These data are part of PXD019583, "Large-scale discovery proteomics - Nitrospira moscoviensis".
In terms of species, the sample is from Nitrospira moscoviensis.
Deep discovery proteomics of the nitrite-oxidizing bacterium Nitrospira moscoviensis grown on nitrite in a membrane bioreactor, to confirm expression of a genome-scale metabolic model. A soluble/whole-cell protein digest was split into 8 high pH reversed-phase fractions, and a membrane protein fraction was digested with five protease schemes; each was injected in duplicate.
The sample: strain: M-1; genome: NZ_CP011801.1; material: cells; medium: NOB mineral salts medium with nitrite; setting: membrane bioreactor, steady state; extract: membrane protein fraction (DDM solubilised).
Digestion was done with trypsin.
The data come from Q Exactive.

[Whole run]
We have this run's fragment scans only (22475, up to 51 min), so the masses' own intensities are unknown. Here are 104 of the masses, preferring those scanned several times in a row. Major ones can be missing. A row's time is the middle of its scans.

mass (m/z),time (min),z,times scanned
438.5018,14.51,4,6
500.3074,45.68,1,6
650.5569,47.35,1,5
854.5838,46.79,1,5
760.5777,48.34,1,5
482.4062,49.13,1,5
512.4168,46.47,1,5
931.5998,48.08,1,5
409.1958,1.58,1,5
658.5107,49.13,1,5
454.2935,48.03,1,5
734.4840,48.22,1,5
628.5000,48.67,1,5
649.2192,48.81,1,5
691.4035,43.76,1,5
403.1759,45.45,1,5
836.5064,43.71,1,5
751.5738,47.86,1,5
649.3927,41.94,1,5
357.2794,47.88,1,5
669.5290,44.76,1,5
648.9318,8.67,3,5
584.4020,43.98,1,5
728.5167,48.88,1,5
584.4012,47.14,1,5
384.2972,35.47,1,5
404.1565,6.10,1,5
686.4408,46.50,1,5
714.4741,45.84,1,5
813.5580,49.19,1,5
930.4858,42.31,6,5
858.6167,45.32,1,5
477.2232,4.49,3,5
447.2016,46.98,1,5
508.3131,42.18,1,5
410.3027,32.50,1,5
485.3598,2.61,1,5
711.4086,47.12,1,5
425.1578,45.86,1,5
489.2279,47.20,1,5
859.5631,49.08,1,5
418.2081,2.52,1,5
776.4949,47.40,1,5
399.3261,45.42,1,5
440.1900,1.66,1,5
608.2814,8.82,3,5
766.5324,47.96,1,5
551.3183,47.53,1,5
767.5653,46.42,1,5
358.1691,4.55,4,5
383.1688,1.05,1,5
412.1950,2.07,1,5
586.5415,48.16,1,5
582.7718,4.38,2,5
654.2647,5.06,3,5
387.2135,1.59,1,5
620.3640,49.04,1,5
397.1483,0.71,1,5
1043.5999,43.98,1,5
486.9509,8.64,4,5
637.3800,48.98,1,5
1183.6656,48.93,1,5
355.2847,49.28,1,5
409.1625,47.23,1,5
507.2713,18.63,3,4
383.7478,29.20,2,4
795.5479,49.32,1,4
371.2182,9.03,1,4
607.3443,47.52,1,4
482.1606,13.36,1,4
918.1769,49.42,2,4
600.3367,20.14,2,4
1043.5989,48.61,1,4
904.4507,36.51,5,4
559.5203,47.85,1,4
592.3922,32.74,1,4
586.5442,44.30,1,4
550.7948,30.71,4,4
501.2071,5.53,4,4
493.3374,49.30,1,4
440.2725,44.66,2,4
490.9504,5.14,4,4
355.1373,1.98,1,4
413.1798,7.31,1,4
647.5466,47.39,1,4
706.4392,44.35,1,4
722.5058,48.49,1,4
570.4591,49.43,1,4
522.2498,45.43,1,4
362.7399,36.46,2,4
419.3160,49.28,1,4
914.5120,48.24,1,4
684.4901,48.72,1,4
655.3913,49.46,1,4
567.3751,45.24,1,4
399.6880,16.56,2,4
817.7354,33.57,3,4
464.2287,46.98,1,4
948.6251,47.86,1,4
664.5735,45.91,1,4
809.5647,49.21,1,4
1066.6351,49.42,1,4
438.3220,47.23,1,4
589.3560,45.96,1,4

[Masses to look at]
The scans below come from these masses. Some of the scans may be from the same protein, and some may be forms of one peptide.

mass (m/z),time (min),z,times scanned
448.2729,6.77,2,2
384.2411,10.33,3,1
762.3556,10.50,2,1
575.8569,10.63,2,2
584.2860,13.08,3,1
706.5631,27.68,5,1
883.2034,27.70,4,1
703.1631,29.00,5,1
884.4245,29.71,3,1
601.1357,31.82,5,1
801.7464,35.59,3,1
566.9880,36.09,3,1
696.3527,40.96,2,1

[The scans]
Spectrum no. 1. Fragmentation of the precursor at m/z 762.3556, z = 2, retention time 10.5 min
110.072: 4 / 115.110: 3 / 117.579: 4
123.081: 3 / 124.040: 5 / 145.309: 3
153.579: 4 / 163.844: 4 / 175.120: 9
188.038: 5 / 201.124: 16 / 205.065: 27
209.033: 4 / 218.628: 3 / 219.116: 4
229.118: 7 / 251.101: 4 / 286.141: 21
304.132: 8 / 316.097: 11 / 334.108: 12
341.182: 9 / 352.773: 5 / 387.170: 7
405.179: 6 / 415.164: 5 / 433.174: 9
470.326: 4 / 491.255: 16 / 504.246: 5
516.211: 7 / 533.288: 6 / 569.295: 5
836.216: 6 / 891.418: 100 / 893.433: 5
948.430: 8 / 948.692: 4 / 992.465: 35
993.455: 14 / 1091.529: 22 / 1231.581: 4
ID: VEGM(+15.99)VTPSTDQSTR
Estimated confidence: very high
Could also be: nothing close
Identified fragments:
mz,ion
891.418,y8
992.465,y9
205.065,int GM(+15.99)
1091.529,y10
286.141,b3
201.124,a2
491.255,y4
334.108,int EGM(+15.99)
316.097,int EGM(+15.99)-H2O
175.120,y1
433.174,b4
304.132,int GM(+15.99)V
229.118,b2
405.179,a4
415.164,b4-H2O
569.295,b6-CH4SO

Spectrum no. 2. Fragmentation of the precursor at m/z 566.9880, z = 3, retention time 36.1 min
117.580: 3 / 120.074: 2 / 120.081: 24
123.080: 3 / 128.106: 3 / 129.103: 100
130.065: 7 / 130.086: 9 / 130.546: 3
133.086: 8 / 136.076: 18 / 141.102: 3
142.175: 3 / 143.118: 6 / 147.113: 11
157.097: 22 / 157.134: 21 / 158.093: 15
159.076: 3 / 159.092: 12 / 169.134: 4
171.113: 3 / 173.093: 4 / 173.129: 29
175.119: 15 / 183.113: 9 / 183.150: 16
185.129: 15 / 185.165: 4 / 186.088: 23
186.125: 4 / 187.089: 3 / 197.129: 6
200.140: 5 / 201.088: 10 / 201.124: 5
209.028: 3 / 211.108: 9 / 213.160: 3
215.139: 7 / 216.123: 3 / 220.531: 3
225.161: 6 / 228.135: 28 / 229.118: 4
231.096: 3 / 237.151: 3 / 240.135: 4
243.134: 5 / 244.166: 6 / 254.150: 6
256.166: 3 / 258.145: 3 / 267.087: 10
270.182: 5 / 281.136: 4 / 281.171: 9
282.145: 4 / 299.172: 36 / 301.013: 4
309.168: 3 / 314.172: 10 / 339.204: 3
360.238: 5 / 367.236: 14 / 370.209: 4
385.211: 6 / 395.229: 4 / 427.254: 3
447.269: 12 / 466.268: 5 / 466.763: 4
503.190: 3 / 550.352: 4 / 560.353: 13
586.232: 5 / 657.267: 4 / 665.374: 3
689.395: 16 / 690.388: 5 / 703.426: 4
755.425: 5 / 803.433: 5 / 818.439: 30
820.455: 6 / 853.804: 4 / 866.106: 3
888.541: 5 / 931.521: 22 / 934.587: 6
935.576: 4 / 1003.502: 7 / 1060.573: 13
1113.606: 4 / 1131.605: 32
ID: GVLNAIAEIEELSGRK
Estimated confidence: very high
Could also be: nothing close
Identified fragments:
mz,ion
129.103,a2
299.172,int LNA
1131.605,y10
818.439,y7
157.097,b2
931.521,y8
689.395,y6
1060.573,y9
560.353,y5
447.269,y4
147.113,y1
314.172,int IAE
130.086,y1-NH3
385.211,int AIAE
270.182,b3
466.268,y8++
360.238,y3
240.135,int LSG-H2O
370.209,int NAIA
427.254,int IAEI
256.166,int AIA
258.145,int LSG

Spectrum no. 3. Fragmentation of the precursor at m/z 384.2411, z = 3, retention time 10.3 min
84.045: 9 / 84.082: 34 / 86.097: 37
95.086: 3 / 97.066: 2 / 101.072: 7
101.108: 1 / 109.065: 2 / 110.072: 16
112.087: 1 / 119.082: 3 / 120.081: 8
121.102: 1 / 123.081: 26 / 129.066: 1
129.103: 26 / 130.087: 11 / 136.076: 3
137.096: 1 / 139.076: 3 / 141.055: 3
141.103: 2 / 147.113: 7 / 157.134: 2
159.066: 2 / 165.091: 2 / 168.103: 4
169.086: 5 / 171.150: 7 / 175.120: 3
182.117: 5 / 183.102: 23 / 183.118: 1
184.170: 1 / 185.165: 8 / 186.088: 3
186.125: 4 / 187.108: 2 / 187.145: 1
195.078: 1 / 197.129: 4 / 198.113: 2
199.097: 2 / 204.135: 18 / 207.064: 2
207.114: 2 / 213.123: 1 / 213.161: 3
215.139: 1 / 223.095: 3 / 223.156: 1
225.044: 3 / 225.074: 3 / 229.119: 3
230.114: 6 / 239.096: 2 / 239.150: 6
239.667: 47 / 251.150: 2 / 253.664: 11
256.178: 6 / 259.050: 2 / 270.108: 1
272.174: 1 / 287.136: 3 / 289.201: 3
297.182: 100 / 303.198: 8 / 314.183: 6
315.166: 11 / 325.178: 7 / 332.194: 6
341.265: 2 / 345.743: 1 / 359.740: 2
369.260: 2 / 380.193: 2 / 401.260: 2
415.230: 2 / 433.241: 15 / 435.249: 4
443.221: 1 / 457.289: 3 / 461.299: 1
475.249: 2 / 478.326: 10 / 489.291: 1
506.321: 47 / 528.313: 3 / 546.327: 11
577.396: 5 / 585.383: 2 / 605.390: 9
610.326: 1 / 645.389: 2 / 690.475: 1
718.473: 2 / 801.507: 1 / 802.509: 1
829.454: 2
ID: VRLHVLTQGK
Estimated confidence: very high
Could also be: nothing close
Identified fragments:
mz,ion
506.321,b4
86.097,imm(L/I)
84.082,imm(K-NH3)
129.103,y1-H2O
204.135,y2
110.072,imm(H)
433.241,y4
546.327,y5
315.166,y3-NH3
253.664,b4++
130.087,y1-NH3
478.326,a4
605.390,b5
84.045,imm(Q-NH3)
303.198,b5++
101.072,imm(Q)
147.113,y1
256.178,b2
239.150,b2-NH3
314.183,y3-H2O
332.194,y3
577.396,a5
186.125,y2-H2O
287.136,int TQG
528.313,y5-H2O
369.260,b3
718.473,b6
359.740,b6++
401.260,b7-H2O++
645.389,y6
187.108,y2-NH3
341.265,a3
415.230,y4-H2O
489.291,b4-NH3
112.087,imm(R-NH3)
101.108,imm(K)
802.509,b7-H2O iso1
801.507,b7-H2O
690.475,a6

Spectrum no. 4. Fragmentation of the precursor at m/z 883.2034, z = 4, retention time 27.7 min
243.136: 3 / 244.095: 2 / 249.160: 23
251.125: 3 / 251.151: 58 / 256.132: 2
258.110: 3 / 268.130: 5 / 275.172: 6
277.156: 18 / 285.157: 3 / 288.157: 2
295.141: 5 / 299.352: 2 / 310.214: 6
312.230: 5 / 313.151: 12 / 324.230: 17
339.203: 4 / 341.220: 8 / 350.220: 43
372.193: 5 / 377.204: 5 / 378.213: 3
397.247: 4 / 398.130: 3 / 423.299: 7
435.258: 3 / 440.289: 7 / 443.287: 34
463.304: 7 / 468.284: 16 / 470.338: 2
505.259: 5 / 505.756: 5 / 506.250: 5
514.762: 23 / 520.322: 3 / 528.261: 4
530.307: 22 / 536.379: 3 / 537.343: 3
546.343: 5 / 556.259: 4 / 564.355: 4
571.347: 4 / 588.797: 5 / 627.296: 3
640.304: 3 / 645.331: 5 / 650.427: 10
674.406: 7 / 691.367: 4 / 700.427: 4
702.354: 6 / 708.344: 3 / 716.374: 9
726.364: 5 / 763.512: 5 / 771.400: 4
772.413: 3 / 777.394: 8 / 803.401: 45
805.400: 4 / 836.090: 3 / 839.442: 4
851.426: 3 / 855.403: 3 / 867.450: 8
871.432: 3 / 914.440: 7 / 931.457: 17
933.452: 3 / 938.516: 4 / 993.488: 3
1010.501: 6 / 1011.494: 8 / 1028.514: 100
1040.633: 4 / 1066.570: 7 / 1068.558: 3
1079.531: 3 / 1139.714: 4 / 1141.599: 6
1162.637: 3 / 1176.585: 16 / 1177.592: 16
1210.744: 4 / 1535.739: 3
ID: LHVLTQGKDGIFM(+15.99)SWKDQQSALPQSADNQLR at M+2
Estimated confidence: moderate
Could also be: nothing close
Identified fragments:
mz,ion
1028.514,y9
251.151,b2
803.401,y7
350.220,b3
514.762,y9++
530.307,y4
931.457,y8
313.151,int PQS
716.374,y6
1011.494,y9-NH3
463.304,b4
914.440,y8-NH3
674.406,b6-H2O
1010.501,y9-H2O
1141.599,y10
505.756,y9-H2O++
506.250,y9-NH3++
295.141,int PQS-H2O
645.331,y5
546.343,b5-H2O
339.203,int LPQ
564.355,b5
772.413,b14++
244.095,int DQ

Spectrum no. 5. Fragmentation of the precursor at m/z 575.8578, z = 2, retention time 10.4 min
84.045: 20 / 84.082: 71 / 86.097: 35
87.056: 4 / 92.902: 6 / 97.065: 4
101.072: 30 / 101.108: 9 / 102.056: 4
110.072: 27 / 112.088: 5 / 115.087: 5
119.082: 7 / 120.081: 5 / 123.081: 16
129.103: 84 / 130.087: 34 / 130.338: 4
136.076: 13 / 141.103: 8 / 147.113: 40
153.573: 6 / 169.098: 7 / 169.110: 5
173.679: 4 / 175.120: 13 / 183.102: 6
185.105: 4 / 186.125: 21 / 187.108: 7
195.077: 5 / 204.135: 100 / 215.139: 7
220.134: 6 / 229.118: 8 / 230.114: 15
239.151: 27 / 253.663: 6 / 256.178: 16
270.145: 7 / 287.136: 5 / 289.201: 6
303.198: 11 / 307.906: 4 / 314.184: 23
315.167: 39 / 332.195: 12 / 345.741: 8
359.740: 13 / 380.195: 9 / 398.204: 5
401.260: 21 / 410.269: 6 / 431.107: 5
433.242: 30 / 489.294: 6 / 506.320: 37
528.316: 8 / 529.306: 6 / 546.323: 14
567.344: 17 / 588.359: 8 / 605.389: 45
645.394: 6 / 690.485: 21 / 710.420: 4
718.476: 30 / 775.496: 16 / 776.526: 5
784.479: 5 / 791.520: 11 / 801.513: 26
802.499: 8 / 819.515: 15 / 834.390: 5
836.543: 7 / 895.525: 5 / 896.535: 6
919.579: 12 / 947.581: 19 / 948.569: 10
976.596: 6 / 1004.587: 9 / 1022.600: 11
The same neutral mass as scan 3, at another charge and at about the same time. Shared peaks include that scan's b6, b6++, y1, y2, y3, y4, y5 and y6.
ID: VRLHVLTQGK
Estimated confidence: very high
Could also be: nothing close
Identified fragments:
mz,ion
204.135,y2
129.103,y1-H2O
84.082,imm(K-NH3)
605.389,b5
147.113,y1
315.167,y3-NH3
506.320,b4
86.097,imm(L/I)
130.087,y1-NH3
718.476,b6
101.072,imm(Q)
433.242,y4
110.072,imm(H)
239.151,b2-NH3
801.513,b7-H2O
314.184,y3-H2O
186.125,y2-H2O
401.260,b7-H2O++
84.045,imm(Q-NH3)
947.581,b8
567.344,precursor-NH3++
256.178,b2
819.515,b7
230.114,int TQ
546.323,y5
359.740,b6++
332.195,y3
303.198,b5++
101.108,imm(K)
802.499,b7-NH3
588.359,b5-NH3
528.316,y5-H2O
187.108,y2-NH3
215.139,int LT
410.269,b7++
645.394,y6
529.306,y5-NH3
896.535,y8 iso1
489.294,b4-NH3
895.525,y8
287.136,int TQG
112.088,imm(R-NH3)

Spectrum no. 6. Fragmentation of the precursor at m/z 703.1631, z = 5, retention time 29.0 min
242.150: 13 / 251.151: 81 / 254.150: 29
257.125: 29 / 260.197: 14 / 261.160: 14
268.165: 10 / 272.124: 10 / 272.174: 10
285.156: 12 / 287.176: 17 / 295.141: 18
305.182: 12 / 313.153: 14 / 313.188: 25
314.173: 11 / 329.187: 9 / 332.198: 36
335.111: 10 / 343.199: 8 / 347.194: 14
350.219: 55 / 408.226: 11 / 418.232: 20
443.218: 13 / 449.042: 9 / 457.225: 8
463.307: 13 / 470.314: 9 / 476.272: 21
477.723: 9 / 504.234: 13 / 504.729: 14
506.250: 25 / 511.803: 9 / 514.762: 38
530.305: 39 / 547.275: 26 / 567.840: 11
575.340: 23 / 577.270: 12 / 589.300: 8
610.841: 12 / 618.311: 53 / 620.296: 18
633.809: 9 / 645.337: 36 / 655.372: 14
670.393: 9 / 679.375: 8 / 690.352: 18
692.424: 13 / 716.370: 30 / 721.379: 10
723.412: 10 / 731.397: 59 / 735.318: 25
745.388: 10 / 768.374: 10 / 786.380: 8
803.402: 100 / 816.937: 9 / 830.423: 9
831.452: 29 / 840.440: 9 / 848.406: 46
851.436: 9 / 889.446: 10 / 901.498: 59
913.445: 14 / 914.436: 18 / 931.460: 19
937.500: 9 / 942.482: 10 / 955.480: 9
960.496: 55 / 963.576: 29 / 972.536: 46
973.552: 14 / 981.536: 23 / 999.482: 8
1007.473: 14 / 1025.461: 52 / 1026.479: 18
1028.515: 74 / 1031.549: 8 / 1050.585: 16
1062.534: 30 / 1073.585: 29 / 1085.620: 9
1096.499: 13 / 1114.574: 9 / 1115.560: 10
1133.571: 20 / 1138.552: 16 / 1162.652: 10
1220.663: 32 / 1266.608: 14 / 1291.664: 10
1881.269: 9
ID: LHVLTQGKDGIFMSWKDQQSALPQSADNQLR
Estimated confidence: high
Could also be: nothing close
Identified fragments:
mz,ion
803.402,y7
251.151,b2
1028.515,y9
350.219,b3
530.305,y4
514.762,y9++
645.337,y5
716.370,y6
506.250,y9-NH3++
1133.571,y30+++
931.460,y8
914.436,y8-NH3
295.141,int PQS-H2O
313.153,int PQS
913.445,y8-H2O
655.372,b12++
463.307,b4
1162.652,b11
786.380,y7-NH3
457.225,y8-H2O++
343.199,int LTQ
Probable co-eluting peptide: IAFLEQQVSELK (2+, m/z 702.89): y2 260.197, b3 332.198, y4 476.272, y5 575.340, y8 960.496, y9 1073.585, y10 1220.663

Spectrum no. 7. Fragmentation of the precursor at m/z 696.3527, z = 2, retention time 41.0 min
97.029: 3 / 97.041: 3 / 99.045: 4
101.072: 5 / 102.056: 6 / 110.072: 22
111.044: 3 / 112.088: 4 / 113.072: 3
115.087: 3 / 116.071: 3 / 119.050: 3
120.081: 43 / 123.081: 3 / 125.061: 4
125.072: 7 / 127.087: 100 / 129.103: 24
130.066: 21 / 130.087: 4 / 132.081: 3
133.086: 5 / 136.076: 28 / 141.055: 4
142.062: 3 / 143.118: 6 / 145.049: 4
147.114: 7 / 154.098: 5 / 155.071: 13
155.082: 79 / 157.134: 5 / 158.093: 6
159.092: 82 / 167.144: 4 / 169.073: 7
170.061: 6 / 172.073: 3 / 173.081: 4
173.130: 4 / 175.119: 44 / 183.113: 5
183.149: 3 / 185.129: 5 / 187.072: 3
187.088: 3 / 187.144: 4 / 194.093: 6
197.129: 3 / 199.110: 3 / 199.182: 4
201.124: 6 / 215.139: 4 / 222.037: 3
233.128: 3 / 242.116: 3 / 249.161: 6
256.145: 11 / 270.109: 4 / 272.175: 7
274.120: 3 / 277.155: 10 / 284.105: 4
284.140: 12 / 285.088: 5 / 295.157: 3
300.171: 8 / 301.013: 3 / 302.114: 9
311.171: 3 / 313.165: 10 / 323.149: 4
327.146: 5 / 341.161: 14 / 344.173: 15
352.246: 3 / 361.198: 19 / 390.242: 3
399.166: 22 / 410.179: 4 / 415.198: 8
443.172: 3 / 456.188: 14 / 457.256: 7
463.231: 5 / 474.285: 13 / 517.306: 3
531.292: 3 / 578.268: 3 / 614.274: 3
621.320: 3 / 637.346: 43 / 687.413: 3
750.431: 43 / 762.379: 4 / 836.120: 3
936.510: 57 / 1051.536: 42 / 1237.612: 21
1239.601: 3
ID: GPWDWLYLWR
Estimated confidence: very high
Could also be: nothing close
Identified fragments:
mz,ion
127.087,a2
159.092,imm(W)
155.082,b2
936.510,y6
175.119,y1
637.346,y4
750.431,y5
1051.536,y7
136.076,imm(Y)
399.166,int PWD
1237.612,y8
361.198,y2
344.173,y2-NH3
456.188,b4
341.161,b3
474.285,y3
284.140,int PW
256.145,int PW-CO
277.155,int LY
313.165,a3
302.114,int WD
300.171,int WL
415.198,int DWL
457.256,y3-NH3
272.175,int WL-CO
158.093,y1-NH3
249.161,int LY-CO
463.231,int WLY
323.149,b3-H2O
112.088,imm(R-NH3)
274.120,int WD-CO

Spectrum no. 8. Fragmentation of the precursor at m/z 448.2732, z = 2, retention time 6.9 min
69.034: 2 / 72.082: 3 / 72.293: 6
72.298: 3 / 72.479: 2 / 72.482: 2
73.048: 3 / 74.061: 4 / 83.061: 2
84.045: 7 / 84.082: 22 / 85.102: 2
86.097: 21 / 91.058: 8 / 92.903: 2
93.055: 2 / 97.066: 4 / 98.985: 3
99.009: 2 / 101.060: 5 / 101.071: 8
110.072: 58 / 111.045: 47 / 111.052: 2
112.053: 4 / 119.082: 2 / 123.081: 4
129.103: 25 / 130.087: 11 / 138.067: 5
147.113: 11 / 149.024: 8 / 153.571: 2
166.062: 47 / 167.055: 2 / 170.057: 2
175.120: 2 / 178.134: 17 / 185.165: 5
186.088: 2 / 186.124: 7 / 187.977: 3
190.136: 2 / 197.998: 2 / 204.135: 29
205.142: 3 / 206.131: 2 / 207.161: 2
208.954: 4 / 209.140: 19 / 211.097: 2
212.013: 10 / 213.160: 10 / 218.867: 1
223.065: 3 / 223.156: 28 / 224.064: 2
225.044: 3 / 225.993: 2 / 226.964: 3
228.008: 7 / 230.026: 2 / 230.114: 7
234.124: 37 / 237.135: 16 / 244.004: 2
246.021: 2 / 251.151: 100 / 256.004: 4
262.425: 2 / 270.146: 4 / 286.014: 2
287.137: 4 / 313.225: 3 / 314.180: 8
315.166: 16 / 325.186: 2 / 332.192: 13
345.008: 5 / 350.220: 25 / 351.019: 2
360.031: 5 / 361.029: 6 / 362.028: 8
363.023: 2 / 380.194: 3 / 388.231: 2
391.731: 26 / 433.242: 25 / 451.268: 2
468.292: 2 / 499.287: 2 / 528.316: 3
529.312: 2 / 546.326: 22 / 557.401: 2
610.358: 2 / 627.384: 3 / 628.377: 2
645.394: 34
Relative to scan 5, this peptide measures about 255.17 Da lighter. Recurring here: scan 5's y1, y2, y3, y4, y5 and y6. Shifted by that mass: that scan's b4 to 251.151 (b2 here), b5 to 350.220 (b3 here).
ID: LHVLTQGK
Estimated confidence: very high
Could also be: nothing close
Identified fragments:
mz,ion
251.151,b2
110.072,imm(H)
645.394,y6
204.135,y2
223.156,a2
391.731,y7++
433.242,y4
129.103,y1-H2O
350.220,b3
546.326,y5
84.082,imm(K-NH3)
86.097,imm(L/I)
209.140,int HV-CO
237.135,int HV
315.166,y3-NH3
332.192,y3
147.113,y1
130.087,y1-NH3
213.160,int VL
101.071,imm(Q)
230.114,int TQ
84.045,imm(Q-NH3)
186.124,y2-H2O
185.165,int VL-CO
74.061,imm(T)
287.137,int TQG
528.316,y5-H2O
627.384,y6-H2O
72.082,imm(V)
186.088,int QG
451.268,int HVLT

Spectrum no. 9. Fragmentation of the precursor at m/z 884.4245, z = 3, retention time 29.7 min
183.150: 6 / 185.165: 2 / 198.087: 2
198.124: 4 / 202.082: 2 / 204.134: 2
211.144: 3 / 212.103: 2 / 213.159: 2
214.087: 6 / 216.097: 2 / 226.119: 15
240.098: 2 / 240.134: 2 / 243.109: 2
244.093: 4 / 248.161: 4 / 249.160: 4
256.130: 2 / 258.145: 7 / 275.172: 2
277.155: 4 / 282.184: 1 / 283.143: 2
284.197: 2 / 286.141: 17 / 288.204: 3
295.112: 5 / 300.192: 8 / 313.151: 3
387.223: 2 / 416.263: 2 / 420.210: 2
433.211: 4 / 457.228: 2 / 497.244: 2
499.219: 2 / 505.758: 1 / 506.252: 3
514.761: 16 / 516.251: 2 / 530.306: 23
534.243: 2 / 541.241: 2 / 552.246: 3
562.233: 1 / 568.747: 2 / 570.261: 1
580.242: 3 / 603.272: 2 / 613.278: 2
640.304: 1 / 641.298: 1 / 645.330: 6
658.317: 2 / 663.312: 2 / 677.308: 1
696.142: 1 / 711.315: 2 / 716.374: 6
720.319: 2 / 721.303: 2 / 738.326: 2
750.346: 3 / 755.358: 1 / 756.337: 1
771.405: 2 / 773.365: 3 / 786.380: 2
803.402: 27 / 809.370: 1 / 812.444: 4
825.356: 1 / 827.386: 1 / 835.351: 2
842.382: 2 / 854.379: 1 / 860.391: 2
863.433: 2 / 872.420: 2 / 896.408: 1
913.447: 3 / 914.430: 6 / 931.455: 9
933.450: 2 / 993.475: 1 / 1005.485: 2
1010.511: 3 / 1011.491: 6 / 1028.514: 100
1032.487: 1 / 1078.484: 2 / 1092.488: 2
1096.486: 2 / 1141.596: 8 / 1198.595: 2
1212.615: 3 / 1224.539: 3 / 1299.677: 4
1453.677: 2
Against scan 6, this peptide measures about 860.53 Da lighter. Shared peaks include scan 6's y4, y5, y6, y7, y8, y9 and y9++.
ID: DGIFM(+15.99)SWKDQQSALPQSADNQLR
Estimated confidence: very high
Could also be: nothing close
Identified fragments:
mz,ion
1028.514,y9
803.402,y7
530.306,y4
286.141,b3
514.761,y9++
226.119,int PQ
931.455,y8
1141.596,y10
258.145,a3
914.430,y8-NH3
183.150,int LP-CO
716.374,y6
645.330,y5
1011.491,y9-NH3
295.112,int FM(+15.99)
244.093,int DQ
1299.677,y12
198.124,int PQ-CO
433.211,b4
580.242,b5
913.447,y8-H2O
313.151,int PQS
506.252,y9-NH3++
211.144,int LP
288.204,y2
1010.511,y9-H2O
552.246,a5
1224.539,b10
786.380,y7-NH3
198.087,int QS-H2O
1096.486,b9
711.315,b12-H2O++
416.263,y3
499.219,int PQSAD
516.251,b5-CH4SO
216.097,int QS
835.351,b7-H2O
457.228,y8-H2O++
243.109,int NQ
720.319,b12++
1078.484,b9-H2O
827.386,y15-NH3++
562.233,b5-H2O
1032.487,b9-CH4SO
282.184,int ALP
505.758,y9-H2O++

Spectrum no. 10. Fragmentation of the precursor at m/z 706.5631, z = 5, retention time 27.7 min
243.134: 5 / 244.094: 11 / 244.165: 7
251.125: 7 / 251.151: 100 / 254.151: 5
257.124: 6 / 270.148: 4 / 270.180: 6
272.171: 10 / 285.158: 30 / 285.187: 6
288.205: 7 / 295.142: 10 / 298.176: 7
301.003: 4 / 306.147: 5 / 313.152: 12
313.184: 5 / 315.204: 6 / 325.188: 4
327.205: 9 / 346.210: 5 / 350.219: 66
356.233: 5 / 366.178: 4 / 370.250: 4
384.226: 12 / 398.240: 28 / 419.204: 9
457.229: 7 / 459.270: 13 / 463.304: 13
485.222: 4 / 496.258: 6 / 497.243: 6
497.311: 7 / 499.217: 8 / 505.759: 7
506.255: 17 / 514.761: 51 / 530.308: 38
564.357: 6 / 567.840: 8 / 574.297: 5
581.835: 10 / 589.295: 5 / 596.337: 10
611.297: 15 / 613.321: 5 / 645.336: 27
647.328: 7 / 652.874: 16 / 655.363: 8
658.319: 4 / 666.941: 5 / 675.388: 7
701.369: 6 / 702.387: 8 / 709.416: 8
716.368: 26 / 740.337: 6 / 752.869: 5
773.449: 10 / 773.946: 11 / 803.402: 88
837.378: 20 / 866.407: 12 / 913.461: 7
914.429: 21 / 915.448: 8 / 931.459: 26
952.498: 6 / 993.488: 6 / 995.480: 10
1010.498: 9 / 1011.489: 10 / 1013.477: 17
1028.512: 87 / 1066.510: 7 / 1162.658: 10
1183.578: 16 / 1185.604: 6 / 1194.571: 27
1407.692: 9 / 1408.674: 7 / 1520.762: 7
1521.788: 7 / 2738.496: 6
ID: LHVLTQGKDGIFM(+15.99)SWKDQQSALPQSADNQLR at M+1
Estimated confidence: moderate
Could also be: LHVLTQGKDGIFM(+15.99)SWKDQQ(+0.98)SALPQSADNQLR (very low); LHVLTQGKDGIFM(+15.99)SWKDQ(+0.98)QSALPQSADNQLR (very low)
Deamidation and a 13C precursor both add about 1 Da.
Identified fragments (top candidate):
mz,ion
251.151,b2
803.402,y7
1028.512,y9
350.219,b3
514.761,y9++
530.308,y4
645.336,y5
716.368,y6
931.459,y8
914.429,y8-NH3
506.255,y9-NH3++
1183.578,y20++
463.304,b4
313.152,int PQS
244.094,int DQ
295.142,int PQS-H2O
1162.658,b11
1011.489,y9-NH3
581.835,b11++
1010.498,y9-H2O
655.363,b12++
499.217,int PQSAD
457.229,y8-H2O++
505.759,y9-H2O++
288.205,y2
675.388,b6-NH3
913.461,y8-H2O
564.357,b5
257.124,int QQ

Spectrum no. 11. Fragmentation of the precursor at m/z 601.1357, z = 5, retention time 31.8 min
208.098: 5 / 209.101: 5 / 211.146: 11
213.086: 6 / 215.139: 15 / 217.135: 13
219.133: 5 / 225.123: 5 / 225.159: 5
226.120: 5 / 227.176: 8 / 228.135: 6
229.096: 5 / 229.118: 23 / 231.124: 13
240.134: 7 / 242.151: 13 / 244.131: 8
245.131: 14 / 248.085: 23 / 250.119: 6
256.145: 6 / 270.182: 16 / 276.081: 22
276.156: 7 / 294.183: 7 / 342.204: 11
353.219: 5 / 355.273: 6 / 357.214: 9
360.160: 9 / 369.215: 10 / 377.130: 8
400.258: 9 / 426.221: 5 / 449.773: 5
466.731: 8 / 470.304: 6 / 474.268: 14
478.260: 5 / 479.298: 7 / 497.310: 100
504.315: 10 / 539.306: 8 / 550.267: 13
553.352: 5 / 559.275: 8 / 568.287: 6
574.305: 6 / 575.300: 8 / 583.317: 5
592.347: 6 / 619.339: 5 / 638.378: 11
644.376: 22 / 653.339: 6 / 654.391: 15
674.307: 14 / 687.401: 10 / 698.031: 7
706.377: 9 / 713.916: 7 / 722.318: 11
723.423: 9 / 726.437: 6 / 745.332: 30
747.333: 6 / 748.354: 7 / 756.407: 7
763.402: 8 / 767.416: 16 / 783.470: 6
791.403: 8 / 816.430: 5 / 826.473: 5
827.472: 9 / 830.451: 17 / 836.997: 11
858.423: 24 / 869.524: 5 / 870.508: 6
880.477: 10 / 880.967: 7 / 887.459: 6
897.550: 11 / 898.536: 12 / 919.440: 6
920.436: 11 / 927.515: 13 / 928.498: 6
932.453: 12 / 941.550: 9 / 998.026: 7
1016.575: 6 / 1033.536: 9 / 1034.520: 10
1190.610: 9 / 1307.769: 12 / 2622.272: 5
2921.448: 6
ID: KDLSDDALLDLMVKHPDLIQRPIVEK
Estimated confidence: high
Could also be: nothing close
Identified fragments:
mz,ion
745.332,b7
858.423,b8
654.391,y11++
674.307,b6
1307.769,y11
357.214,b3
559.275,b5
244.131,b2
713.916,y12-H2O++
276.156,y2
470.304,y4-H2O
869.524,y7
226.120,b2-H2O

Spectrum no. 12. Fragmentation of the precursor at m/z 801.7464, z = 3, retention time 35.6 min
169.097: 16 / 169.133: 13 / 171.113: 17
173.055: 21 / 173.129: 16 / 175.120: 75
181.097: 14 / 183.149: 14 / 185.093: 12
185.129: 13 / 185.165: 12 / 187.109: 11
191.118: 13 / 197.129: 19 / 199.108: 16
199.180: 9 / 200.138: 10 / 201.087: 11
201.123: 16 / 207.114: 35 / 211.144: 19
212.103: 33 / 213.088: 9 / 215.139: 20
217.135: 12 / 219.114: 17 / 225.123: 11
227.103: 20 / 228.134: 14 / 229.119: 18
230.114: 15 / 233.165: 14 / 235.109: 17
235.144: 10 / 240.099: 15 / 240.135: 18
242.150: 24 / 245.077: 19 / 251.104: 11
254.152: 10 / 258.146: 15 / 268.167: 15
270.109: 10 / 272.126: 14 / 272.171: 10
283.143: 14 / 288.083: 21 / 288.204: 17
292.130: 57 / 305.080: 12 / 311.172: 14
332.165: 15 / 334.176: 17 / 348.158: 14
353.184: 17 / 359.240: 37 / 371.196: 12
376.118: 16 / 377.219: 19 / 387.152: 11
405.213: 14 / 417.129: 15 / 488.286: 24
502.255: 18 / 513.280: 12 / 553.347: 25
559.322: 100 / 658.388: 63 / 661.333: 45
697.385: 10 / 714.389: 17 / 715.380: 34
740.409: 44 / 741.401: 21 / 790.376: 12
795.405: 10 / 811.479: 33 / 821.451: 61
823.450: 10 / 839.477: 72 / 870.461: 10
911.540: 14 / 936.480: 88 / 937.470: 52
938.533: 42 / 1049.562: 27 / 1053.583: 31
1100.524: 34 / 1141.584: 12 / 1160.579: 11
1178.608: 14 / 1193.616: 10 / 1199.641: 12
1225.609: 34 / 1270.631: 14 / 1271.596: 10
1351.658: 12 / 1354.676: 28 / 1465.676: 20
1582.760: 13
ID: AAVDRLNVVDGDELDYVAEAIR
Estimated confidence: very high
Could also be: nothing close
Identified fragments:
mz,ion
559.322,y5
936.480,y8
175.120,y1
839.477,b8
658.388,y6
821.451,y7
937.470,y17-NH3++
740.409,b7
938.533,b9
359.240,y3
1225.609,b12
811.479,a8
1053.583,b10
1354.676,b13
1049.562,y9
488.286,y4
242.150,b3
173.055,int DG
288.083,int DGD
1465.676,y13
245.077,int DE
229.119,int LD
171.113,int AV
334.176,int YVA
288.204,y2
201.123,int LD-CO
417.129,int DGDE
228.134,int LN
272.126,int VDG
1178.608,y10
1582.760,b15
185.129,int AI
513.280,b5
371.196,int VVDG
1160.579,y10-H2O
201.087,int AE
387.152,int VDGD
200.138,int LN-CO

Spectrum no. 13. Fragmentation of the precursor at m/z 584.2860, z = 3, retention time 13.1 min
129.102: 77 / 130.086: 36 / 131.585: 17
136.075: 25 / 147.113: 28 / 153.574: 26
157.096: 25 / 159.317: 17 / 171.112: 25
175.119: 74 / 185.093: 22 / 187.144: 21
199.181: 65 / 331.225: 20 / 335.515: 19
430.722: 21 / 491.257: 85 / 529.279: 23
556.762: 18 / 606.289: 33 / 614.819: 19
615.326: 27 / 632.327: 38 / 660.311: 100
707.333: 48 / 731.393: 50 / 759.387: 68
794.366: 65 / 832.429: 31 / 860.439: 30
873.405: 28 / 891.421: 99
Against scan 1, the neutral mass is about 227.14 Da heavier. The peaks in common include scan 1's y1, y4 and y8. Shifted by that mass: scan 1's b4 to 660.311 (b6 here).
ID: SRVEGMVTPSTDQSTR
Estimated confidence: very high
Could also be: nothing close
Identified fragments:
mz,ion
660.311,b6
891.421,y8
491.257,y4
175.119,y1
759.387,b7
794.366,y7
731.393,a7
707.333,y6
606.289,y5
860.439,b8
873.405,y8-H2O
157.096,int PS-CO
529.279,b5
185.093,int PS
430.722,b8++

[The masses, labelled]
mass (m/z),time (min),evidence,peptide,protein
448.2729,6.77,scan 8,LHVLTQGK,Lipoprotein (A0A0K2G9E7)
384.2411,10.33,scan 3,VRLHVLTQGK,Lipoprotein (A0A0K2G9E7)
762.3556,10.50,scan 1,VEGM(+15.99)VTPSTDQSTR,Lipoprotein (A0A0K2G9E7)
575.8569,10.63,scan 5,VRLHVLTQGK,Lipoprotein (A0A0K2G9E7)
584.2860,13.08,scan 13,SRVEGMVTPSTDQSTR,Lipoprotein (A0A0K2G9E7)
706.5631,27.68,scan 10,LHVLTQGKDGIFM(+15.99)SWKDQQSALPQSADNQLR at M+1 (uncertain),Lipoprotein (A0A0K2G9E7)
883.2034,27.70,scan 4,LHVLTQGKDGIFM(+15.99)SWKDQQSALPQSADNQLR at M+2 (uncertain),"Lipoprotein (A0A0K2G9E7), if the peptide is right"
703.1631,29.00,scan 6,LHVLTQGKDGIFMSWKDQQSALPQSADNQLR,Lipoprotein (A0A0K2G9E7)
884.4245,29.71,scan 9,DGIFM(+15.99)SWKDQQSALPQSADNQLR,Lipoprotein (A0A0K2G9E7)
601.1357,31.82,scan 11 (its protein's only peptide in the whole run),KDLSDDALLDLMVKHPDLIQRPIVEK,arsC (rests on one peptide)
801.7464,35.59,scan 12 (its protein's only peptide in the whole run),AAVDRLNVVDGDELDYVAEAIR,hemE (rests on one peptide)
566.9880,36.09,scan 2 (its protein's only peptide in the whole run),GVLNAIAEIEELSGRK,Methylaspartate mutase (A0A0K2GFF6) (rests on one peptide)
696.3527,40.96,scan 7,GPWDWLYLWR,Lipoprotein (A0A0K2G9E7)

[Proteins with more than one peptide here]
- Scans 1, 3, 5, 6, 7, 8, 9, 10 and 13: 7 peptides of Lipoprotein (NITMOv2_1165, A0A0K2G9E7). These scans cover residues 73-82 and 88-136 of its 145 residues. Scan 4 may belong here too.